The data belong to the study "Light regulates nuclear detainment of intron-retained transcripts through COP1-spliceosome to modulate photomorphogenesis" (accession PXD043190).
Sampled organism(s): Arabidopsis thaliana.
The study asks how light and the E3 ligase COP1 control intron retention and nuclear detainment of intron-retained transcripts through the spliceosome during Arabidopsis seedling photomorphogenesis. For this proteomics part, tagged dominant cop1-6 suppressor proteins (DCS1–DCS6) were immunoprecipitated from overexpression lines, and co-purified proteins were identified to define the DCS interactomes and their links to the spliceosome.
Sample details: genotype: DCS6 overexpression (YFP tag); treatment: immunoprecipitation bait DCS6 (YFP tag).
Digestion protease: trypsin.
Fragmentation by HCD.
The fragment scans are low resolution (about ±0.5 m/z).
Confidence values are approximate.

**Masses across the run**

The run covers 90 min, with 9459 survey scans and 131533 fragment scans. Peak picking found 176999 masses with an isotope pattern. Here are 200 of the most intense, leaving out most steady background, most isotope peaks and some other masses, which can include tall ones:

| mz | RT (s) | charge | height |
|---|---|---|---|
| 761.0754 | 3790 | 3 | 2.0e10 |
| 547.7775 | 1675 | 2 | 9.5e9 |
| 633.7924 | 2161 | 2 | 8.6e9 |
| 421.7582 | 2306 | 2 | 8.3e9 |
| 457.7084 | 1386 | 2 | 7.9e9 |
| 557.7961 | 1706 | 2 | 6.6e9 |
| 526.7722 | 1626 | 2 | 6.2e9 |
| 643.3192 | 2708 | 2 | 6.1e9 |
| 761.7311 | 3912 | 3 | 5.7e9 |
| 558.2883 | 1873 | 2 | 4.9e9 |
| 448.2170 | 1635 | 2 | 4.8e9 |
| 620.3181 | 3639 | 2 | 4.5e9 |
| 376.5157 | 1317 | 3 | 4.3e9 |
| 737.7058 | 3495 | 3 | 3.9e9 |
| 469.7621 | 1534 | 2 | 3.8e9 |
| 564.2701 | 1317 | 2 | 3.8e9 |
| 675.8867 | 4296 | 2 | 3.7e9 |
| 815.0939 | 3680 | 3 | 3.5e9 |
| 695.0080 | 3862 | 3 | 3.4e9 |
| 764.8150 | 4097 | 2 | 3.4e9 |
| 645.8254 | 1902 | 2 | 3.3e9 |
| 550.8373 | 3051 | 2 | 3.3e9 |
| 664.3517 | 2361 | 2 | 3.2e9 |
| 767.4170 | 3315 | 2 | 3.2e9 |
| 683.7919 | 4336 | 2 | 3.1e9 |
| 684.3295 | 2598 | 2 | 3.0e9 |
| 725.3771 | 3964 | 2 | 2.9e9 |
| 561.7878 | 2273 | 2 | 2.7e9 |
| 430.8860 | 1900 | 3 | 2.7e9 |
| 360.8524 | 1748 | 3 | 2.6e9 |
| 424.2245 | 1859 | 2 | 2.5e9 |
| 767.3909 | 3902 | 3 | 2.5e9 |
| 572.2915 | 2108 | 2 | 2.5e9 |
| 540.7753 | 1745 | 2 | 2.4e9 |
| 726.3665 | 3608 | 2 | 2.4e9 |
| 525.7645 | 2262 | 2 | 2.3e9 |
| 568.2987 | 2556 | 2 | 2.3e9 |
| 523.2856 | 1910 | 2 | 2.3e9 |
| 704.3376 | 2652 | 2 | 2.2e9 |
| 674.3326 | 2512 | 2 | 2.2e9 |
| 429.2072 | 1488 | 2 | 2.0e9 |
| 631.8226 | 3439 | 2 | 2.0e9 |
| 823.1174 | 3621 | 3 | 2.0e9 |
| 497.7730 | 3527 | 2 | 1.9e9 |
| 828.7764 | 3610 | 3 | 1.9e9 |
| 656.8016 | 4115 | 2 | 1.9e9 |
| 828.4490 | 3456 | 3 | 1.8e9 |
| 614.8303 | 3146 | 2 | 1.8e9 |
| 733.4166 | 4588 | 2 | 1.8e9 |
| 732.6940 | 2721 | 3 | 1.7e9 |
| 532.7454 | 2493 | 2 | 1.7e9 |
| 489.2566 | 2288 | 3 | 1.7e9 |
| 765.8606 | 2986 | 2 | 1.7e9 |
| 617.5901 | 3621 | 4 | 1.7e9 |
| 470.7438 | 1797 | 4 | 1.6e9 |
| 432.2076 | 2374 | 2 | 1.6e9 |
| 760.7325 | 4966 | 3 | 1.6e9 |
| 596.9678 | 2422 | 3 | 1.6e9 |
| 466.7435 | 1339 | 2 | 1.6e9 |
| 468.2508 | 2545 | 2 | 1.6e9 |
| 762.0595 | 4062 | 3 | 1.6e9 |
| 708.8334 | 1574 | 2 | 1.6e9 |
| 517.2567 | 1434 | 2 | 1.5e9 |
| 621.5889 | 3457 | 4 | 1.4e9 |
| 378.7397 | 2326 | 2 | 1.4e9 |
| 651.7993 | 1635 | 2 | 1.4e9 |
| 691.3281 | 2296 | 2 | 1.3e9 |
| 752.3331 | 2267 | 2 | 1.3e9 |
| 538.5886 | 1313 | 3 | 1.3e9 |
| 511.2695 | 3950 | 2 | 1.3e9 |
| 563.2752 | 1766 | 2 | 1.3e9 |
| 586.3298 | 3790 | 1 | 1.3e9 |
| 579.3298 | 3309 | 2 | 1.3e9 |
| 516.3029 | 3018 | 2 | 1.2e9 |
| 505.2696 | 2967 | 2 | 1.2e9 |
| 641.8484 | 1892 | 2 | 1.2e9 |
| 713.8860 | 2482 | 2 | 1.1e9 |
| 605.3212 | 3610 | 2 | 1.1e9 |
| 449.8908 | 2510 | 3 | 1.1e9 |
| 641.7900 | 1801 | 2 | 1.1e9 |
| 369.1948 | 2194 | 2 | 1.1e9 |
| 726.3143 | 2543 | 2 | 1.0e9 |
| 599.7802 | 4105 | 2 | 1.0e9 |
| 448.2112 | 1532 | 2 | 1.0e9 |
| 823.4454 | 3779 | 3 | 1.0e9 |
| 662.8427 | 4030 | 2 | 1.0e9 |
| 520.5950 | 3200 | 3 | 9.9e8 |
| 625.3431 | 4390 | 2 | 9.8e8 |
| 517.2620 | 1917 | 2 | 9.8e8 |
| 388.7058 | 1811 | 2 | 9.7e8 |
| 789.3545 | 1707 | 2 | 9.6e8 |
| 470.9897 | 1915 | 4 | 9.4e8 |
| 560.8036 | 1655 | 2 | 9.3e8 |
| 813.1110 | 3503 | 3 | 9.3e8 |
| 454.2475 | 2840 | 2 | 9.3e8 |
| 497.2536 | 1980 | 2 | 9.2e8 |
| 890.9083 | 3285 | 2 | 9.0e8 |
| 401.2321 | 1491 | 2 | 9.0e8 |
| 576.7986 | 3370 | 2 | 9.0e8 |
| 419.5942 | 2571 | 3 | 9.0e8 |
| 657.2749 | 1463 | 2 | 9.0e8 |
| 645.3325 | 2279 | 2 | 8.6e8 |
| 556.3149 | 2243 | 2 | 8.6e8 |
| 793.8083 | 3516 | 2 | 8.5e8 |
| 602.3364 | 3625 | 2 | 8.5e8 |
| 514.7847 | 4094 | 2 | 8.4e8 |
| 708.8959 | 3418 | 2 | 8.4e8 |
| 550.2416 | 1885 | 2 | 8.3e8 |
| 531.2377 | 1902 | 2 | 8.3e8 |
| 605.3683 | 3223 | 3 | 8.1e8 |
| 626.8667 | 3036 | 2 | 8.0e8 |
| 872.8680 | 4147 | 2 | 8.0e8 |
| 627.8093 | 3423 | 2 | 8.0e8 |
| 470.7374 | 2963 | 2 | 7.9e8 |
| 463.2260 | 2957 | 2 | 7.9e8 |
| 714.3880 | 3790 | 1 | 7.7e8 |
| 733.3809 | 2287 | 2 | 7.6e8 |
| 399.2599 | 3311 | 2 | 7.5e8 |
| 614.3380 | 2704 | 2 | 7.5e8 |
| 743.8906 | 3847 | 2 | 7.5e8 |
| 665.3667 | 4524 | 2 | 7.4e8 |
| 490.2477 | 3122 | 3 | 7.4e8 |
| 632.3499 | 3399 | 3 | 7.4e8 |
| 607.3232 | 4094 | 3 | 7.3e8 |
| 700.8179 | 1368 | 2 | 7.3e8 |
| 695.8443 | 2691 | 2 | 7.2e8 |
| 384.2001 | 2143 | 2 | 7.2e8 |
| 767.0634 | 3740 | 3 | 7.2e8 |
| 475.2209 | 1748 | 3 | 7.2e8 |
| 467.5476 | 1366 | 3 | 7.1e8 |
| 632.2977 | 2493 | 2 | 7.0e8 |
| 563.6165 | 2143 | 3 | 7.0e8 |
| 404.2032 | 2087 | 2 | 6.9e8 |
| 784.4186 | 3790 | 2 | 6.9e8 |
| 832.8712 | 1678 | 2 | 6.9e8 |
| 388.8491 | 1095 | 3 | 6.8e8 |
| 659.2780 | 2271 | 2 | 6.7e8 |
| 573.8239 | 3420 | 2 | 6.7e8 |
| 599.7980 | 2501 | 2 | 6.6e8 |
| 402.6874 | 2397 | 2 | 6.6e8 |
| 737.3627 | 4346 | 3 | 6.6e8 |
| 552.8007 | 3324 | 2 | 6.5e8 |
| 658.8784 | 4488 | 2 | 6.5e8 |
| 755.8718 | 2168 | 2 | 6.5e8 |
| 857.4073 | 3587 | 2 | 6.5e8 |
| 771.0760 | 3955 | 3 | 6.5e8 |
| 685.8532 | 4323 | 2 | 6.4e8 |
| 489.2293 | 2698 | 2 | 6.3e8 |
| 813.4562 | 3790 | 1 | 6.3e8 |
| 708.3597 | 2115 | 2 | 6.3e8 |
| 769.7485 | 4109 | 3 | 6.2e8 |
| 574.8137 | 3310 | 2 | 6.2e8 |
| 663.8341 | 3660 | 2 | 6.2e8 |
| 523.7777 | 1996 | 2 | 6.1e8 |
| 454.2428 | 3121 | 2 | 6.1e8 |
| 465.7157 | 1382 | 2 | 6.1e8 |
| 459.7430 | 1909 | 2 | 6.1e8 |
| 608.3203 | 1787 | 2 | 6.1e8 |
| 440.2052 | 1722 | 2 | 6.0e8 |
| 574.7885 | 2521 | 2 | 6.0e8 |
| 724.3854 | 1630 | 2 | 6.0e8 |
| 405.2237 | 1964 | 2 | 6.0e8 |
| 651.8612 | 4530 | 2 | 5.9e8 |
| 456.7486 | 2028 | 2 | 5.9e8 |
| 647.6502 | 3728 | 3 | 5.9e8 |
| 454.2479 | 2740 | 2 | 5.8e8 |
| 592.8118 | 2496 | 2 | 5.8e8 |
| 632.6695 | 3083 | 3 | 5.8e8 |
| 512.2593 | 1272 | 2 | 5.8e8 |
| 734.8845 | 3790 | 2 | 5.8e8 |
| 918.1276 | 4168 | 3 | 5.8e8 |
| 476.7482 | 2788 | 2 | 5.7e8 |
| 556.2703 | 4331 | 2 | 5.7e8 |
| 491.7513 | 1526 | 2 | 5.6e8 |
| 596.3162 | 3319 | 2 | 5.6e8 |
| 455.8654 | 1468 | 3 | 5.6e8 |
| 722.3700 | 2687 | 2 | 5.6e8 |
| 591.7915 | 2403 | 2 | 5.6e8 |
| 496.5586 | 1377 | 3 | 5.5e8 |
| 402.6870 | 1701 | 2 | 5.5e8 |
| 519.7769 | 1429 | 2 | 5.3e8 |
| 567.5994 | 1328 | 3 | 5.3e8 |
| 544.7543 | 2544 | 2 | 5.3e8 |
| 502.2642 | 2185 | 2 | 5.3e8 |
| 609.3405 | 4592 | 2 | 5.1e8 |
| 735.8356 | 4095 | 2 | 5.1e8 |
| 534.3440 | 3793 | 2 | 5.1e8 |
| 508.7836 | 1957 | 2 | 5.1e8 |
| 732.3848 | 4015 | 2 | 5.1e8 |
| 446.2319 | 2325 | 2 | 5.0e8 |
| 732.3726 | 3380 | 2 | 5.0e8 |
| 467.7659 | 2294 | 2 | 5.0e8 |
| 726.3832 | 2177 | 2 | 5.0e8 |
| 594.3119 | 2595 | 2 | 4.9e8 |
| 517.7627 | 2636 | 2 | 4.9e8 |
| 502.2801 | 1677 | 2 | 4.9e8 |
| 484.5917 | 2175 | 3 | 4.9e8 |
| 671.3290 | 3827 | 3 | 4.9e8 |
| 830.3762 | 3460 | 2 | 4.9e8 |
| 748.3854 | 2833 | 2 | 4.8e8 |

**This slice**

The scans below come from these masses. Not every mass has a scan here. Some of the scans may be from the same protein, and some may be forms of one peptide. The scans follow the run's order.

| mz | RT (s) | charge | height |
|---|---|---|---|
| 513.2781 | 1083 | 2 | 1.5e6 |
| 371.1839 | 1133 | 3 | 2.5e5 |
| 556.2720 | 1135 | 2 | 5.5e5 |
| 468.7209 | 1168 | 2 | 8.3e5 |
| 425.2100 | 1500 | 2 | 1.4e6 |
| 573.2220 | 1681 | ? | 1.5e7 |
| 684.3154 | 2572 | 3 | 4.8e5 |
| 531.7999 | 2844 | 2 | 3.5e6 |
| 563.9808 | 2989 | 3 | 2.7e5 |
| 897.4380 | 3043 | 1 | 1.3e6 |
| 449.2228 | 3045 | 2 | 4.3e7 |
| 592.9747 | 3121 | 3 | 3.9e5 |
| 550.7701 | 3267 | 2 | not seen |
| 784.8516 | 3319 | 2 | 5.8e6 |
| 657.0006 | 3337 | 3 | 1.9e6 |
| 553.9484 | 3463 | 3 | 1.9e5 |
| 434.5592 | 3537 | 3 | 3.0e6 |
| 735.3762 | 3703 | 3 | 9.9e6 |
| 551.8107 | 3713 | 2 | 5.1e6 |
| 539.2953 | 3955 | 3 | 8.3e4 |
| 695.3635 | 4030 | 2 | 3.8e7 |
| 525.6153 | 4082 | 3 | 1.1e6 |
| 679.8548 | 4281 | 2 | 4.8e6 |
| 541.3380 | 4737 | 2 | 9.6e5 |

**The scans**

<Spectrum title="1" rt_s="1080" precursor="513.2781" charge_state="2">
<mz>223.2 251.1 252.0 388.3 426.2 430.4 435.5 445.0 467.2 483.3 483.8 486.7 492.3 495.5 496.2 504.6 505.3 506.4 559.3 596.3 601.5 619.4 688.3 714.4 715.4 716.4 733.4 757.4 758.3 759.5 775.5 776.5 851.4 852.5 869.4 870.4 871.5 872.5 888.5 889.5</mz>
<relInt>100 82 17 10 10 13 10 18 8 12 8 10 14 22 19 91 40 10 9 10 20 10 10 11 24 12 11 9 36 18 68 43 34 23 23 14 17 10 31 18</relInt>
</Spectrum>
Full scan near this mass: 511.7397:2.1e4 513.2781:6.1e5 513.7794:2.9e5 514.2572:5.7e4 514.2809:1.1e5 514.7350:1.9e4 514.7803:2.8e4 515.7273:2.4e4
Assigned peaks: y3 at 430.4; y4 at 559.3; y5 at 688.3; y6 at 775.5; y6(2+) at 388.3; y7 at 888.5; y7(2+) at 445.0; b2 at 251.1; b4 at 467.2; b5 at 596.3; b7 at 851.4; y6-18 at 757.4; y6-17 at 758.3; y7-17 at 871.5; a2 at 223.2; precursor-18(2+) at 504.6; y6-17 iso1 at 759.5; y6 iso1 at 776.5; b7 iso1 at 852.5; y7-17 iso1 at 872.5; y7 iso1 at 889.5
Top candidate: HLSEEVRR (confidence 99%)
From: Large ribosomal subunit protein uL3z (ARP1, P17094)

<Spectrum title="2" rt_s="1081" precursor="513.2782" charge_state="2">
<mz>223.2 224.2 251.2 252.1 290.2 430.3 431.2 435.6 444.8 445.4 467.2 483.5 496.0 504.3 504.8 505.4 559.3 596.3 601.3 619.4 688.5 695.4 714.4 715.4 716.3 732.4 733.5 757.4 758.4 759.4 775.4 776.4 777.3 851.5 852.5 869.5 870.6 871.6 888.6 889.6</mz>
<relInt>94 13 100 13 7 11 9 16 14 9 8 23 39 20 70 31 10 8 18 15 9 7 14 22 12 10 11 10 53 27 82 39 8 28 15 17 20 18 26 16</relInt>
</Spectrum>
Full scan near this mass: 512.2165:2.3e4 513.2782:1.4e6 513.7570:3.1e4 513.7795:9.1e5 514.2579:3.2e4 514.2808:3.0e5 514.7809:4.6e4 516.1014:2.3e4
The same precursor as scan 1 and at about the same time. The peaks in common include scan 1's b5, b7, y3, y4, y5, y6, y7 and y7(2+).
Assigned peaks: y3 at 430.3; y4 at 559.3; y5 at 688.5; y6 at 775.4; y7 at 888.6; y7(2+) at 444.8; b2 at 251.2; b4 at 467.2; b5 at 596.3; b6 at 695.4; b7 at 851.5; y6-18 at 757.4; y7-18 at 870.6; a2 at 223.2; precursor-18(2+) at 504.3; y6 iso1 at 776.4; b7 iso1 at 852.5; y7 iso1 at 889.6
Top candidate: HLSEEVRR (confidence 99%)
From: Large ribosomal subunit protein uL3z (ARP1, P17094)

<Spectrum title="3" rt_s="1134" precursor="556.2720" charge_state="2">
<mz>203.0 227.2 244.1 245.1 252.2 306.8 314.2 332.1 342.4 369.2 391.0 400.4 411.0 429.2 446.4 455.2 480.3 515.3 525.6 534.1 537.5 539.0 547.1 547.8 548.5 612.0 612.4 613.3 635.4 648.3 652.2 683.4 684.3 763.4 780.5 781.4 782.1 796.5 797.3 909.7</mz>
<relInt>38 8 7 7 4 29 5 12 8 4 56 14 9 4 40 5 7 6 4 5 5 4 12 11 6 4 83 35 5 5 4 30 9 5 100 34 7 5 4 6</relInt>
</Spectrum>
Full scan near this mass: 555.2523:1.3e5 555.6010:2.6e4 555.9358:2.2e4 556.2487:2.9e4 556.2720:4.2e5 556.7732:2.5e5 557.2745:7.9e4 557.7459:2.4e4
Assigned peaks: y2 at 244.1; y3 at 400.4; y4 at 515.3; y5 at 612.4; y5(2+) at 306.8; y6 at 683.4; y6(2+) at 342.4; y7 at 780.5; y7(2+) at 391.0; y8(2+) at 455.2; b2 at 203.0; b3 at 332.1; b4 at 429.2; y2-17 at 227.2; y7-17 at 763.4; y8-18(2+) at 446.4; b3-18 at 314.2; b4-18 at 411.0; precursor-18(2+) at 547.1; y5 iso1 at 613.3; y6 iso1 at 684.3; y7 iso1 at 781.4
Top candidate: SDEPAPDRPK (confidence 99%)
From: Ribosome biogenesis protein BRX1 homolog 2 (BRIX1-2, Q9C928)

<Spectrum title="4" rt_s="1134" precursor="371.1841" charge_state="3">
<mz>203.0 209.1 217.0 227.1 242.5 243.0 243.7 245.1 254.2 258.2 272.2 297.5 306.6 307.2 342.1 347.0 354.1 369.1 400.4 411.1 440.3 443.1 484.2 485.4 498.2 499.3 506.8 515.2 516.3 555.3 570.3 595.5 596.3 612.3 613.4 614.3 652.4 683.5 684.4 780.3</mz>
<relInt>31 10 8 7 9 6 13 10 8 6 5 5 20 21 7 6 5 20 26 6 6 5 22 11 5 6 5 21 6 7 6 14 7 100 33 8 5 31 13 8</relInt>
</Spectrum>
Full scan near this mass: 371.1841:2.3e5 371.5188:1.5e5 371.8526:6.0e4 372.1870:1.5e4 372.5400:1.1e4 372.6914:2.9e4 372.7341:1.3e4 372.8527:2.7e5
Same neutral mass as scan 3, in a different charge state and at about the same time. Shared peaks include that scan's b2, y3, y4, y5, y5(2+), y6 and y7.
Assigned peaks: y3 at 400.4; y4 at 515.2; y4(2+) at 258.2; y5 at 612.3; y5(2+) at 306.6; y6 at 683.5; y7 at 780.3; b2 at 203.0; y2-17 at 227.1; y4-17 at 498.2; b4-18 at 411.1; y4 iso1 at 516.3; y5 iso1 at 613.4; y6 iso1 at 684.4
Top candidate: SDEPAPDRPK (confidence 99%)
From: Ribosome biogenesis protein BRX1 homolog 2 (BRIX1-2, Q9C928)

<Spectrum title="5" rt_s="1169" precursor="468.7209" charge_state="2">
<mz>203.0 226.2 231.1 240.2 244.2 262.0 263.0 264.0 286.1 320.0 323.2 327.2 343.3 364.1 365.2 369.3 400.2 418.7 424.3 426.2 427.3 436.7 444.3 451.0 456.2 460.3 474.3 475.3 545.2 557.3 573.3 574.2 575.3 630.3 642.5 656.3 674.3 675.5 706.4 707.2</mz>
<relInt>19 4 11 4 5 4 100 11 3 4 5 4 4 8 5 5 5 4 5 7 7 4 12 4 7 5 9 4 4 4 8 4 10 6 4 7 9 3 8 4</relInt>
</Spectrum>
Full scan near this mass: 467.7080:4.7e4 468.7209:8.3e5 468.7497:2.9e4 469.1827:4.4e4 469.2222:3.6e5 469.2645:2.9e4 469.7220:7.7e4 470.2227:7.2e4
Assigned peaks: y2 at 263.0; y3 at 364.1; y6 at 706.4; b2 at 231.1; b4 at 474.3; b5 at 573.3; b6 at 674.3; b4-18 at 456.2; b6-18 at 656.3; a2 at 203.0; b4 iso1 at 475.3; b5 iso1 at 574.2; b6 iso1 at 675.5; y6 iso1 at 707.2
Top candidate: TEKDVTPM[Oxidation] (confidence 98%)
From: Large ribosomal subunit protein uL3z (ARP1, P17094)

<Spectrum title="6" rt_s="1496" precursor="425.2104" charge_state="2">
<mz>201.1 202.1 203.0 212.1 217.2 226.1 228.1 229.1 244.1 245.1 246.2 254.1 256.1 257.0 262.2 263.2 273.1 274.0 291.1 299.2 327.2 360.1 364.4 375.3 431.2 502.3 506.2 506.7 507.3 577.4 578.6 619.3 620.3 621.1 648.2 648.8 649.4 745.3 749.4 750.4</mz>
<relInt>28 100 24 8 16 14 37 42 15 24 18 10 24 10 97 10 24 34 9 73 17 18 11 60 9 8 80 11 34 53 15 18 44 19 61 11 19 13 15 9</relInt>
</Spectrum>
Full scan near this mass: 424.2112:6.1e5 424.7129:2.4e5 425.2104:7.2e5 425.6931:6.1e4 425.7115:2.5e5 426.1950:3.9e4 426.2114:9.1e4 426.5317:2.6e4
Assigned peaks: y2 at 262.2; y3 at 375.3; y4 at 506.2; y5 at 577.4; y6 at 648.2; b2 at 202.1; b3 at 273.1; y2-18 at 244.1; y7-17 at 745.3; b3-17 at 256.1; b4-17 at 327.2; a3 or y2-17 at 245.1; y5 iso1 at 578.6
Top candidate: SNAAMLDK (confidence 99%)
From: Ribosome-recycling factor, chloroplastic (RRF, Q9M1X0)

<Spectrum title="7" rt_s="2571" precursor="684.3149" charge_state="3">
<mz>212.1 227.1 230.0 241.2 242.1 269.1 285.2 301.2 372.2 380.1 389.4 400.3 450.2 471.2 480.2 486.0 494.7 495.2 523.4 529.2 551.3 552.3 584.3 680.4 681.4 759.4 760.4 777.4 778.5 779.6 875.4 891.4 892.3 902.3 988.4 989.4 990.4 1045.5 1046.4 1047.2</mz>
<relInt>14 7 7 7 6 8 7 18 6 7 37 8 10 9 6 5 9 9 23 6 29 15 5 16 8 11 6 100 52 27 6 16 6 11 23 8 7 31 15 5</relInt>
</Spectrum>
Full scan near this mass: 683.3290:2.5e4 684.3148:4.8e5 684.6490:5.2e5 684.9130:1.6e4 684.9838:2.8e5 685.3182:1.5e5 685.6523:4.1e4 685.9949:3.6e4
Assigned peaks: y4 at 450.2; y5 at 551.3; y6 at 680.4; y7 at 777.4; y7(2+) at 389.4; y8 at 891.4; y9 at 988.4; y10 at 1045.5; b3 at 285.2; b4 at 400.3; b5 at 471.2; b6 at 584.3; y7-18 at 759.4; a4 at 372.2; b10-18(2+) or y9(2+) at 494.7; y10(2+) or b11-18(2+) at 523.4; y7 iso1 at 778.5; y8 iso1 at 892.3; y9 iso1 at 989.4; y10 iso1 at 1046.4
Top candidate: AVNDALDSGYGPNPETTSSR (confidence 99%)
From: Ubiquinone biosynthesis monooxygenase COQ6, mitochondrial (COQ6, A0A5S9XFA2)

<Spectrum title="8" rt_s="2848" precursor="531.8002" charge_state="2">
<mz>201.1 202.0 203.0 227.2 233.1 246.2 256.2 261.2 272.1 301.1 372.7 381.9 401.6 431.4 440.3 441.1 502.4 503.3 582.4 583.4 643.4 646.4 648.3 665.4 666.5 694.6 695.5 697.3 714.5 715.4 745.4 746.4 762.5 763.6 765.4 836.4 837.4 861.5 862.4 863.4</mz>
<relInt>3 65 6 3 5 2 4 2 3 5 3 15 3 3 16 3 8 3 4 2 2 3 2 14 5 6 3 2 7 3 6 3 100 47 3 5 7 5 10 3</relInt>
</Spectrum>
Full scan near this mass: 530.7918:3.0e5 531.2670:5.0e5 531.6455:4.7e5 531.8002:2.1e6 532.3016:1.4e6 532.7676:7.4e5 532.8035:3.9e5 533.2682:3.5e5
Assigned peaks: y4 at 502.4; y5 at 665.4; y6 at 762.5; y6(2+) at 381.9; y7 at 861.5; b2 at 202.0; b3 at 301.1; y6-17 at 745.4; y4 iso1 at 503.3; y5 iso1 at 666.5; y6-17 iso1 at 746.4; y6 iso1 at 763.6
Top candidate: SNVPYTIIR (confidence 99%)
From: NAD(P)-binding domain-containing protein (C24_LOCUS6187, A0A5S9WTS3)

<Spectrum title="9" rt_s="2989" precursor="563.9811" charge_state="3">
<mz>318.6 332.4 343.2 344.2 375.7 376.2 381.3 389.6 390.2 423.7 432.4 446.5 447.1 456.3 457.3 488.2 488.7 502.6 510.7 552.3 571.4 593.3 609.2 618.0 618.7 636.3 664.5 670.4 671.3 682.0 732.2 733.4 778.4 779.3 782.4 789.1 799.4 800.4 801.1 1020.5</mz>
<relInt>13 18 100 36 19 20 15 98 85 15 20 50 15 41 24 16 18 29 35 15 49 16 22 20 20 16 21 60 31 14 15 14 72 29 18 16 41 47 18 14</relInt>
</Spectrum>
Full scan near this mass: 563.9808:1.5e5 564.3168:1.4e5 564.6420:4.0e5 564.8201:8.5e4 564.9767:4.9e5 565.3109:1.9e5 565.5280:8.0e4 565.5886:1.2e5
Assigned peaks: y3 at 343.2; y4 at 456.3; y5 at 571.4; y6 at 670.4; y7 at 799.4; b5 at 593.3; b7 at 778.4; b7(2+) at 389.6; b8(2+) at 446.5; b9 at 1020.5; b9(2+) at 510.7; b11(2+) at 618.0; y7-17 at 782.4; y6 iso1 at 671.3; b7 iso1 at 779.3
Top candidate: HRELGANLEVDIPVK (confidence 99%)
From: Tryptophan--tRNA ligase, cytoplasmic (At3g04600, Q9SR15)

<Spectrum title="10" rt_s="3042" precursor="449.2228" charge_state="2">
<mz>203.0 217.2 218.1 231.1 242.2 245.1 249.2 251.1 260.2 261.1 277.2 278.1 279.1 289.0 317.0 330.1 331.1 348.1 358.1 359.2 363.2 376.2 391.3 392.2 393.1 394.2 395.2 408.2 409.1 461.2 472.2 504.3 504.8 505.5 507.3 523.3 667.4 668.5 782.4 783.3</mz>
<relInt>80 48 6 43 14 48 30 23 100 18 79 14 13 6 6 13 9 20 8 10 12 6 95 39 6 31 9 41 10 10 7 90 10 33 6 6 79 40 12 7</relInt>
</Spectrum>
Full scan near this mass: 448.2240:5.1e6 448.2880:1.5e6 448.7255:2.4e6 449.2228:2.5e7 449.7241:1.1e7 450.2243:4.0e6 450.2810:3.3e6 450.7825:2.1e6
Assigned peaks: y2 at 260.2; y3 at 391.3; y4 at 504.3; y5 at 667.4; y6 at 782.4; b2 at 231.1; b3 at 394.2; b4 at 507.3; y2-18 at 242.2; b3-18 at 376.2; a2 at 203.0; b3 iso1 at 395.2; y5 iso1 at 668.5; y6 iso1 at 783.3
Top candidate: DDYLMIK (confidence 98%)
From: Large ribosomal subunit protein uL3z (ARP1, P17094)

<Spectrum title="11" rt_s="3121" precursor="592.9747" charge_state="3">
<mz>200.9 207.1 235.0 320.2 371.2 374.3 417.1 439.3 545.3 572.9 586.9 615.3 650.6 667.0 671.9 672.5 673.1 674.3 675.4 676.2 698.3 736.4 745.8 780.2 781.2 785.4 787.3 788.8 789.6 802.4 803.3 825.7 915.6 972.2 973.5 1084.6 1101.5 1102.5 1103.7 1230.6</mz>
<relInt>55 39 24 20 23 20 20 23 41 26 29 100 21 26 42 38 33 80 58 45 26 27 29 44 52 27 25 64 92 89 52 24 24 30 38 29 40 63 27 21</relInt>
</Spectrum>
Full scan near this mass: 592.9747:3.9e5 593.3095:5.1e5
Assigned peaks: y4 at 545.3; y5 at 674.3; y6 at 802.4; y7 at 915.6; y8 at 972.2; y9 at 1101.5; y10(2+) at 615.3; y11(2+) at 671.9; y12(2+) at 745.8; y13(2+) at 788.8; b2 at 200.9; y6-17 at 785.4; y9-17 at 1084.6; y12-18(2+) at 736.4; b7-18 at 787.3; y3 or b4-18 at 417.1; precursor-18(3+) at 586.9; y6 iso1 at 803.3
Top candidate: AESFLKEGIQEQLER (confidence 99%)
From: ATP synthase subunit alpha, chloroplastic (atpA, P56757)

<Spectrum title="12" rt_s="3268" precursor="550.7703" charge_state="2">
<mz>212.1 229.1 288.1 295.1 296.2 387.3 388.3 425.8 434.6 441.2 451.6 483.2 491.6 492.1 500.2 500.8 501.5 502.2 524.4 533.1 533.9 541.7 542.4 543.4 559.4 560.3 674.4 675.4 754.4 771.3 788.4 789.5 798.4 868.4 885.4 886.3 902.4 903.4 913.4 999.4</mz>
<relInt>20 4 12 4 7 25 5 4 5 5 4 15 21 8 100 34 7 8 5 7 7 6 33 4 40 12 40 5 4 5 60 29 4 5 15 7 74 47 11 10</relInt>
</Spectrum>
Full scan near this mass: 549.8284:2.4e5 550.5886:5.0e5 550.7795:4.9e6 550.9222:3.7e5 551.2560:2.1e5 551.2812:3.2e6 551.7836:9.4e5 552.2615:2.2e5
Assigned peaks: y2 at 288.1; y3 at 387.3; y4 at 502.2; y5 at 559.4; y6 at 674.4; y7 at 788.4; y8 at 902.4; y8(2+) at 451.6; y9 at 999.4; y9(2+) at 500.2; y7-17 at 771.3; y8-17 at 885.4; b3-18 at 295.1; b3-17 at 296.2; precursor-18(2+) at 541.7; y3 iso1 at 388.3; y5 iso1 at 560.3; y6 iso1 at 675.4; y7 iso1 at 789.5; y8-17 iso1 at 886.3; y8 iso1 at 903.4
Top candidate: TPNNDGDVIR (confidence 99%)
From: Ribosome-recycling factor, chloroplastic (RRF, Q9M1X0)

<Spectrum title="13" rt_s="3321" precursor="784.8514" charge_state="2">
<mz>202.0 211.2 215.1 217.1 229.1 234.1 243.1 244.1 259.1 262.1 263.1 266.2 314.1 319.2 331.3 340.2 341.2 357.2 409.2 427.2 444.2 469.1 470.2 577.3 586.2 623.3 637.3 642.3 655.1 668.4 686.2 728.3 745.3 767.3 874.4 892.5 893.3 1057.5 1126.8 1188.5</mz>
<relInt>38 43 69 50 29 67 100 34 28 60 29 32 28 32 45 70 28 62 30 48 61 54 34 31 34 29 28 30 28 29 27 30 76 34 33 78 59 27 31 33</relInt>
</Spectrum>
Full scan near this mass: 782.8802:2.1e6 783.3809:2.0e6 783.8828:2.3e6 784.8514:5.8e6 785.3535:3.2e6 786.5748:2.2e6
Assigned peaks: y3 at 234.1; y6 at 642.3; b2 at 243.1; b3 at 357.2; b4 at 444.2; b12 at 1188.5; b3-17 at 340.2; b4-17 at 427.2; b7-18 at 637.3; b11-17 at 1057.5; a2 at 215.1
Top candidate: LENSPGGSQGFNFSAG (confidence 90%)
From: NAD(P)-binding domain-containing protein (C24_LOCUS6187, A0A5S9WTS3)

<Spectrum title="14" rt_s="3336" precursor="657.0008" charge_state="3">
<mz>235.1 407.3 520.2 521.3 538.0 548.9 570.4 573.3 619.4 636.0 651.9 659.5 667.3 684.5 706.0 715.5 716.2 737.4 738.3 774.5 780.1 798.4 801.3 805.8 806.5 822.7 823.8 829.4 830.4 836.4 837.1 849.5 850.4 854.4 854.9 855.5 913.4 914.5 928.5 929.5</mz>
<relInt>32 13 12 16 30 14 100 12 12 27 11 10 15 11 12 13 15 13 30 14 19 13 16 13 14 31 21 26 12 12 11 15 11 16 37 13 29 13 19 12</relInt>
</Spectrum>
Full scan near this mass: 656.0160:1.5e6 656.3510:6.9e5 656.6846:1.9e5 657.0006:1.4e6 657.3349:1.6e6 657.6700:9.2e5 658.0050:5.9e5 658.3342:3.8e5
Assigned peaks: y3 at 407.3; y4 at 520.2; y6 at 798.4; y7 at 913.4; y8(2+) at 521.3; y12(2+) at 737.4; y13(2+) at 805.8; y13(3+) at 538.0; y14(2+) at 854.9; b6 at 659.5; b8 at 829.4; b9 at 928.5; b7 or b13-18(2+) at 716.2; b8 iso1 at 830.4; y7 iso1 at 914.5; b9 iso1 at 929.5
Top candidate: GGFPHYGIVKDDYLM[Oxidation]IK (confidence 99%)
From: Large ribosomal subunit protein uL3z (ARP1, P17094)

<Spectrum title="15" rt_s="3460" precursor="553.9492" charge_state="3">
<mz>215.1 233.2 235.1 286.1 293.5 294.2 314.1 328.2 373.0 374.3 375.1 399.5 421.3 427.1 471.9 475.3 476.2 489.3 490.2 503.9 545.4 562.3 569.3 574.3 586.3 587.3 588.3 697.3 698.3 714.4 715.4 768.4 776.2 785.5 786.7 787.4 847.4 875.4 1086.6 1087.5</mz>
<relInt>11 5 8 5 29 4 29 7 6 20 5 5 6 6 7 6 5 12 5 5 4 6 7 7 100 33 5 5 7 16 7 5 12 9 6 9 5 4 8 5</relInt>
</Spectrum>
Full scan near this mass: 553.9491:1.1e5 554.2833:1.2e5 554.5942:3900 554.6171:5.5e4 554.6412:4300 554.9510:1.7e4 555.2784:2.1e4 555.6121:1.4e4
Assigned peaks: y3 at 374.3; y4 at 489.3; y5 at 586.3; y5(2+) at 293.5; y6 at 714.4; y7 at 785.5; y10 at 1086.6; b2 at 215.1; b3 at 314.1; b4 at 427.1; b5 at 574.3; b7 at 776.2; b8 at 875.4; y5-17 at 569.3; y6-17 at 697.3; y7-17 at 768.4; a3 at 286.1; y3 iso1 at 375.1; y4 iso1 at 490.2; y5 iso1 at 587.3; y6 iso1 at 715.4; y10 iso1 at 1087.5
Top candidate: VDVIFSDVAQPDQAR (confidence 99%)
From: rRNA 2'-O-methyltransferase fibrillarin 1 (FIB1, Q9FEF8) (or a close relative)

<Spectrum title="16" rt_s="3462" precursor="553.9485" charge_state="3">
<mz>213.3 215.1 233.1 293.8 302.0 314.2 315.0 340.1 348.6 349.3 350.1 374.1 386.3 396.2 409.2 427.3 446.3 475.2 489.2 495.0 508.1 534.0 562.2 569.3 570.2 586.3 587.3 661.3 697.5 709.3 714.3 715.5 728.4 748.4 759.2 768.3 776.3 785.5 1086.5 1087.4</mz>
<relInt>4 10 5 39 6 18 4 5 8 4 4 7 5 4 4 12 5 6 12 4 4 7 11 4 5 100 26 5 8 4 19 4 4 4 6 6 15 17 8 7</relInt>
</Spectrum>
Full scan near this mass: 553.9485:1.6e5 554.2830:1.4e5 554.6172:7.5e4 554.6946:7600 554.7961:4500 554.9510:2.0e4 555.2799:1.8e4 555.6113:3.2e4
The same precursor as scan 15 and at about the same time. Shared peaks include that scan's b7, y3, y4, y5, y5(2+), y6, y7 and y10.
Assigned peaks: y3 at 374.1; y4 at 489.2; y5 at 586.3; y5(2+) at 293.8; y6 at 714.3; y7 at 785.5; y10 at 1086.5; b2 at 215.1; b3 at 314.2; b4 at 427.3; b6 at 661.3; b7 at 776.3; y5-17 at 569.3; b4-18 at 409.2; y5 iso1 at 587.3; y6 iso1 at 715.5; y10 iso1 at 1087.4
Top candidate: VDVIFSDVAQPDQAR (confidence 99%)
From: rRNA 2'-O-methyltransferase fibrillarin 1 (FIB1, Q9FEF8) (or a close relative)

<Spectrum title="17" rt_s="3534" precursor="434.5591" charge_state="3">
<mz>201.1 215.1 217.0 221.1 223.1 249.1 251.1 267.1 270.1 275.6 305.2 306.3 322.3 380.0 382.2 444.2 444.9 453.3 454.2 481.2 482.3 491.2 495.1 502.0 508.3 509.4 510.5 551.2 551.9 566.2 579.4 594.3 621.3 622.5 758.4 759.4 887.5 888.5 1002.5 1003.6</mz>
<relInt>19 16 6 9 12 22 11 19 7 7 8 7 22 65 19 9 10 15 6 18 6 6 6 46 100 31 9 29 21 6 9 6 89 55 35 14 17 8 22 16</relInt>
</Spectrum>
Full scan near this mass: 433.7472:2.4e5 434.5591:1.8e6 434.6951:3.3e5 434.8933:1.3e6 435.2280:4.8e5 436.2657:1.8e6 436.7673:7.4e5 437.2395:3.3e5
Assigned peaks: y2 at 322.3; y3 at 508.3; y4 at 621.3; y5 at 758.4; y5(2+) at 380.0; y6 at 887.5; y6(2+) at 444.2; y7 at 1002.5; y7(2+) at 502.0; y8(2+) at 551.2; b2 at 201.1; y2-17 at 305.2; y3 iso1 at 509.4; y5 iso1 at 759.4; y6 iso1 at 888.5; y7 iso1 at 1003.6
Top candidate: SIVDEHIWFR (confidence 99%)
From: Ribosome biogenesis protein BRX1 homolog 2 (BRIX1-2, Q9C928)

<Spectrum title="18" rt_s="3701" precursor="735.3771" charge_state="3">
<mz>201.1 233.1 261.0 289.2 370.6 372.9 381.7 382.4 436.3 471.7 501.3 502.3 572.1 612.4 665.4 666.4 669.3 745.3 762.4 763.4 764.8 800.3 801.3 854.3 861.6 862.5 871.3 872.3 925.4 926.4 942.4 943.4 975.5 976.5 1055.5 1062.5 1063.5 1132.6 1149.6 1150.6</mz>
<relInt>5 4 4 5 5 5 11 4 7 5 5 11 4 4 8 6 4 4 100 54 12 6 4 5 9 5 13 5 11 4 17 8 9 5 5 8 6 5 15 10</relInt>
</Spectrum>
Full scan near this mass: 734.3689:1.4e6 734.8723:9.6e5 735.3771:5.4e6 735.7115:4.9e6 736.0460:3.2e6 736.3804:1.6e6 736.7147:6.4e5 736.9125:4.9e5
Against scan 8, this peptide measures about 1141.52 Da heavier. Recurring here: that scan's y4, y5, y6, y6(2+) and y7.
Assigned peaks: y3(2+) at 201.1; y4 at 502.3; y5 at 665.4; y6 at 762.4; y6(2+) at 381.7; y7 at 861.6; y8 at 975.5; y9 at 1062.5; y10 at 1149.6; b7 at 800.3; b8 at 871.3; b9 at 942.4; b10 at 1055.5; y10-17 at 1132.6; b6-17 at 669.3; b8-17 at 854.3; b9-17 at 925.4; y6 iso1 at 763.4; b7 iso1 at 801.3; y7 iso1 at 862.5; b8 iso1 at 872.3; b9-17 iso1 at 926.4; b9 iso1 at 943.4; y8 iso1 at 976.5; y9 iso1 at 1063.5; y10 iso1 at 1150.6
Top candidate: LAEQDENAAISSNVPYTIIR (confidence 99%)
From: NAD(P)-binding domain-containing protein (C24_LOCUS6187, A0A5S9WTS3)

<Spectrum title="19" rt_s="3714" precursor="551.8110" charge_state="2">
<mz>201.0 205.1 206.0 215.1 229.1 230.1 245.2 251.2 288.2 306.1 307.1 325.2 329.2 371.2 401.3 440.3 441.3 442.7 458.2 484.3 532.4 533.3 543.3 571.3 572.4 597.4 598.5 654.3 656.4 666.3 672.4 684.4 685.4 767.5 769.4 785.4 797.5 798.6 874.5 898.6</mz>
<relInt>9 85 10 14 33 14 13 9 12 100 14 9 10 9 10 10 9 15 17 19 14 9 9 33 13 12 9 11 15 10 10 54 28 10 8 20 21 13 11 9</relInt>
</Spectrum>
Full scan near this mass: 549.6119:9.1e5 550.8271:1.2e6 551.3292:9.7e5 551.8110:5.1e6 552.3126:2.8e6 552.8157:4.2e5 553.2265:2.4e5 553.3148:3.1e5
Assigned peaks: y1 at 205.1; y2 at 306.1; y4 at 532.4; b2 at 201.0; b3 at 329.2; b4 at 458.2; b5 at 571.3; b6 at 684.4; b7 at 797.5; b8 at 898.6; b4-18 at 440.3; b6-18 at 666.3; a6 at 656.4; b5 iso1 at 572.4; b6 iso1 at 685.4; b7 iso1 at 798.6
Top candidate: AEKEIIITW (confidence 99%)
From: Small ribosomal subunit protein uS19c (rps19, P56808)

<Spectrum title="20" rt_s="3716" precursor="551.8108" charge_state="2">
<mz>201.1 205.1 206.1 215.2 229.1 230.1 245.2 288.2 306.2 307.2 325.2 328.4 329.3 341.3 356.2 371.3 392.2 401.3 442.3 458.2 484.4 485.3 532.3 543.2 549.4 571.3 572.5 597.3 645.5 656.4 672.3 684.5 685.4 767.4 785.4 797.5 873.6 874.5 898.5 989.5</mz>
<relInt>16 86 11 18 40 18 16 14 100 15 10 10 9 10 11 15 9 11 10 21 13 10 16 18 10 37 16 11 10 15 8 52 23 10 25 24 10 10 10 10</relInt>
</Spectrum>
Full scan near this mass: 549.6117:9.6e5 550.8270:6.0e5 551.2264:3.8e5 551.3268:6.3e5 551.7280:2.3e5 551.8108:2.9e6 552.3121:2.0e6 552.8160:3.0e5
The same precursor as scan 19 and at about the same time. The peaks in common include scan 19's b4, b5, b6, b7, b8, y1, y2 and y4.
Assigned peaks: y1 at 205.1; y2 at 306.2; y4 at 532.3; y5 at 645.5; b2 at 201.1; b4 at 458.2; b5 at 571.3; b6 at 684.5; b7 at 797.5; b8 at 898.5; a6 at 656.4; b5 iso1 at 572.5; b6 iso1 at 685.4
Top candidate: AEKEIIITW (confidence 99%)
From: Small ribosomal subunit protein uS19c (rps19, P56808)

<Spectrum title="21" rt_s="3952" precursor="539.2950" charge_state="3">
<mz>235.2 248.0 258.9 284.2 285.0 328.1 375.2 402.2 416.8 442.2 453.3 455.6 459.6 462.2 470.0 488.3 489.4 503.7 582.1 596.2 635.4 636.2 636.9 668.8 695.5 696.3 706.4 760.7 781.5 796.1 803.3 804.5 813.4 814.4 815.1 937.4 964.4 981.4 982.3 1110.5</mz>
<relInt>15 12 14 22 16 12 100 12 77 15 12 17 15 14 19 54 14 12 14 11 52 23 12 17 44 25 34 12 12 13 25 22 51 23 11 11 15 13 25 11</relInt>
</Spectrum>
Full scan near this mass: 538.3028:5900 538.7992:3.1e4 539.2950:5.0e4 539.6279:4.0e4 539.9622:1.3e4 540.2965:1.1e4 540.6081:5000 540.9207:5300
Assigned peaks: y3 at 375.2; y4 at 488.3; y5 at 635.4; y6 at 706.4; y7(2+) at 402.2; y8(2+) at 459.6; b8 at 813.4; b9(2+) at 455.6; b10 at 981.4; b11-18 at 1110.5; y4 iso1 at 489.4; y5 iso1 at 636.2; b8 iso1 at 814.4
Top candidate: VGPETITDPAFLVTR (confidence 90%)
From: U3 small nucleolar ribonucleoprotein protein IMP3 (AT9943_LOCUS19242, A0A7G2F8N7)

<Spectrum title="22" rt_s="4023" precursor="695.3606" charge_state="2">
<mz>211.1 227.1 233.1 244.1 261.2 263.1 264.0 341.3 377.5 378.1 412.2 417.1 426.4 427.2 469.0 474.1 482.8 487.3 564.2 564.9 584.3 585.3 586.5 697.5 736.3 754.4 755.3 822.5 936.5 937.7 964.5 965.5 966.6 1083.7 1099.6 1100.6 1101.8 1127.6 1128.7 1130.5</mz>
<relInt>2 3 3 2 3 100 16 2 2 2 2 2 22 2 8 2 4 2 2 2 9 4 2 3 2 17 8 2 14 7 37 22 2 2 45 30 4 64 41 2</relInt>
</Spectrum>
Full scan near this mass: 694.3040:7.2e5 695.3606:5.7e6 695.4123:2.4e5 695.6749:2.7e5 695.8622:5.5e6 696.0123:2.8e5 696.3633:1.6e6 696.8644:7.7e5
Assigned peaks: y2 at 263.1; b2 at 244.1; b3 at 341.3; b4 at 412.2; b6 at 584.3; b7 at 697.5; b8 at 754.4; b10 at 964.5; b10(2+) at 482.8; b11 at 1127.6; b2-17 at 227.1; b8-18 at 736.3; a10 at 936.5; a11 at 1099.6; y3 or b9(2+) at 426.4; b6 iso1 at 585.3; b8 iso1 at 755.3; b10 iso1 at 965.5; b11 iso1 at 1128.7
Top candidate: SRPAGDLGPLYPF (confidence 99%)
From: Ketol-acid reductoisomerase, chloroplastic (At3g58610, Q05758)

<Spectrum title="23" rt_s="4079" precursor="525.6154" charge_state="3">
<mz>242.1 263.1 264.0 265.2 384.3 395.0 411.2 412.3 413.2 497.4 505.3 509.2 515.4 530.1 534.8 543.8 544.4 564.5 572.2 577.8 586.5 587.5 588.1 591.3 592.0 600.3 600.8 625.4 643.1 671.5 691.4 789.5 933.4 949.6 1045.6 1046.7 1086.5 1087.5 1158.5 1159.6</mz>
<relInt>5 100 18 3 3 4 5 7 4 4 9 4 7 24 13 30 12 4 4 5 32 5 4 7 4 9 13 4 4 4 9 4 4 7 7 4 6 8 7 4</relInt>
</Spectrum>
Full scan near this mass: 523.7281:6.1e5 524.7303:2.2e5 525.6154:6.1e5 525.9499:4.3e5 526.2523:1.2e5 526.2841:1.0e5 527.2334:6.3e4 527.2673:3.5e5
Assigned peaks: y2 at 263.1; y8 at 933.4; b3 at 242.1; b10 at 949.6; b11 at 1086.5; b11(2+) at 543.8; b12(2+) at 600.3; b11-18(2+) at 534.8; b12-18(2+) at 591.3
Top candidate: GPSSEALHLGHLIPF (confidence 99%)
From: Tryptophan--tRNA ligase, cytoplasmic (At3g04600, Q9SR15)

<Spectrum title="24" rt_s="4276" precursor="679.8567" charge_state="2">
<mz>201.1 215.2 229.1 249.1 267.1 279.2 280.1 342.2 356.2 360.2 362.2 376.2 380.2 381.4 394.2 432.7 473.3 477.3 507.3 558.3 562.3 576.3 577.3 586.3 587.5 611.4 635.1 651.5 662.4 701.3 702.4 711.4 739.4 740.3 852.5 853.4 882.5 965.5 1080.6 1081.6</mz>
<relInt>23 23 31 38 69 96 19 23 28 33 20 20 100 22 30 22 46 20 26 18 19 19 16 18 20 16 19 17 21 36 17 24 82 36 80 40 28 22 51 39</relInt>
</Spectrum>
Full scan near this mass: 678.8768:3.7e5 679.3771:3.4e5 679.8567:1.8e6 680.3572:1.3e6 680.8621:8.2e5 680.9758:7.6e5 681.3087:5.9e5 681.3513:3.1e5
Assigned peaks: y2 at 279.2; y3 at 394.2; y4 at 507.3; y7 at 882.5; b2 at 267.1; b3 at 380.2; b4 at 477.3; b5 at 576.3; b6 at 739.4; b7 at 852.5; b8 at 965.5; b9 at 1080.6; y3-18 at 376.2; b2-18 at 249.1; b3-18 at 362.2; b5-18 at 558.3; a6 at 711.4; b3 iso1 at 381.4; b6 iso1 at 740.3; b7 iso1 at 853.4; b9 iso1 at 1081.6
Top candidate: EHLPVYIIDLM[Oxidation] (confidence 99%)
From: Small ribosomal subunit protein uS19c (rps19, P56808)

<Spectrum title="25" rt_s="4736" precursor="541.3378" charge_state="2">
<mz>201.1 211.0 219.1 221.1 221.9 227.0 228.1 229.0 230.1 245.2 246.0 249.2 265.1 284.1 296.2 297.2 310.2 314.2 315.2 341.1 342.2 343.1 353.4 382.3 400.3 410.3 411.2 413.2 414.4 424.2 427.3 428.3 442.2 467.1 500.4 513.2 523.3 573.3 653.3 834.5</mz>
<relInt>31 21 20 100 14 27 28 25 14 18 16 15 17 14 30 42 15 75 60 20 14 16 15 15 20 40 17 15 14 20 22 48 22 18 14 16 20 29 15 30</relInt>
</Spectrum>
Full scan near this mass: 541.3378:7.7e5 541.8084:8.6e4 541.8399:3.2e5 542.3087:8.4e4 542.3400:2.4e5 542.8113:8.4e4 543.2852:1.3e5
Assigned peaks: no assignments
Top candidate: unknown

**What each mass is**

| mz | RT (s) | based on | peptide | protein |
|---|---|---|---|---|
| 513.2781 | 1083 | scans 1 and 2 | HLSEEVRR | ARP1 |
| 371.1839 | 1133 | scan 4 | SDEPAPDRPK | BRIX1-2 |
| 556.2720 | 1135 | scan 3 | SDEPAPDRPK | BRIX1-2 |
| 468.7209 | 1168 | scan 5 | TEKDVTPM[Oxidation] | ARP1 |
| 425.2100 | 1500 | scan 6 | SNAAMLDK | RRF |
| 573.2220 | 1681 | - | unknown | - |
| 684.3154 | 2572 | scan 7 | AVNDALDSGYGPNPETTSSR | COQ6 |
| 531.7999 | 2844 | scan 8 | SNVPYTIIR | NAD(P)-binding domain-containing protein (A0A5S9WTS3) |
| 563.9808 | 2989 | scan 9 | HRELGANLEVDIPVK | At3g04600 |
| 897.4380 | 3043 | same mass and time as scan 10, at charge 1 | DDYLMIK | ARP1 |
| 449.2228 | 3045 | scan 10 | DDYLMIK | ARP1 |
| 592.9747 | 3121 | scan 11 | AESFLKEGIQEQLER | atpA |
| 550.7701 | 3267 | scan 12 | TPNNDGDVIR | RRF |
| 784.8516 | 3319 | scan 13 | LENSPGGSQGFNFSAG | NAD(P)-binding domain-containing protein (A0A5S9WTS3) |
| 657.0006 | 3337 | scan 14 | GGFPHYGIVKDDYLM[Oxidation]IK | ARP1 |
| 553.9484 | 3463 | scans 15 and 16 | VDVIFSDVAQPDQAR | FIB1 (or a close relative) |
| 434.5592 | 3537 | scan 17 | SIVDEHIWFR | BRIX1-2 |
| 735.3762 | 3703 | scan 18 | LAEQDENAAISSNVPYTIIR | NAD(P)-binding domain-containing protein (A0A5S9WTS3) |
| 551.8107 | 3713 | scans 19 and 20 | AEKEIIITW | rps19 |
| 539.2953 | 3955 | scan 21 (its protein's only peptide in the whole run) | VGPETITDPAFLVTR | U3 small nucleolar ribonucleoprotein protein IMP3 (A0A7G2F8N7) (rests on one peptide) |
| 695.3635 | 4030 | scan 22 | SRPAGDLGPLYPF | At3g58610 |
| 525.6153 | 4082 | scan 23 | GPSSEALHLGHLIPF | At3g04600 |
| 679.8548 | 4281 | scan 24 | EHLPVYIIDLM[Oxidation] | rps19 |
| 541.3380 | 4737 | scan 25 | unknown | - |

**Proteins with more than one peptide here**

- Scans 1, 2, 5, 10 and 14: 4 peptides of Large ribosomal subunit protein uL3z (ARP1, P17094). These scans cover residues 109-116 and 305-329 of its 389 residues.
- Scans 3, 4 and 17: 2 peptides of Ribosome biogenesis protein BRX1 homolog 2 (BRIX1-2, Q9C928). These scans cover residues 19-28 and 207-216 of its 320 residues.
- Scans 6 and 12: 2 peptides of Ribosome-recycling factor, chloroplastic (RRF, Q9M1X0). These scans cover residues 122-129 and 180-189 of its 275 residues.
- Scans 8, 13 and 18: 3 peptides of NAD(P)-binding domain-containing protein (C24_LOCUS6187, A0A5S9WTS3). These scans cover residues 252-271 and 275-290 of its 347 residues.
- Scans 9 and 23: 2 peptides of Tryptophan--tRNA ligase, cytoplasmic (At3g04600, Q9SR15). These scans cover residues 96-110 and 318-332 of its 402 residues.
- Scans 19, 20 and 24: 2 peptides of Small ribosomal subunit protein uS19c (rps19, P56808). These scans cover residues 26-34 and 56-66 of its 92 residues.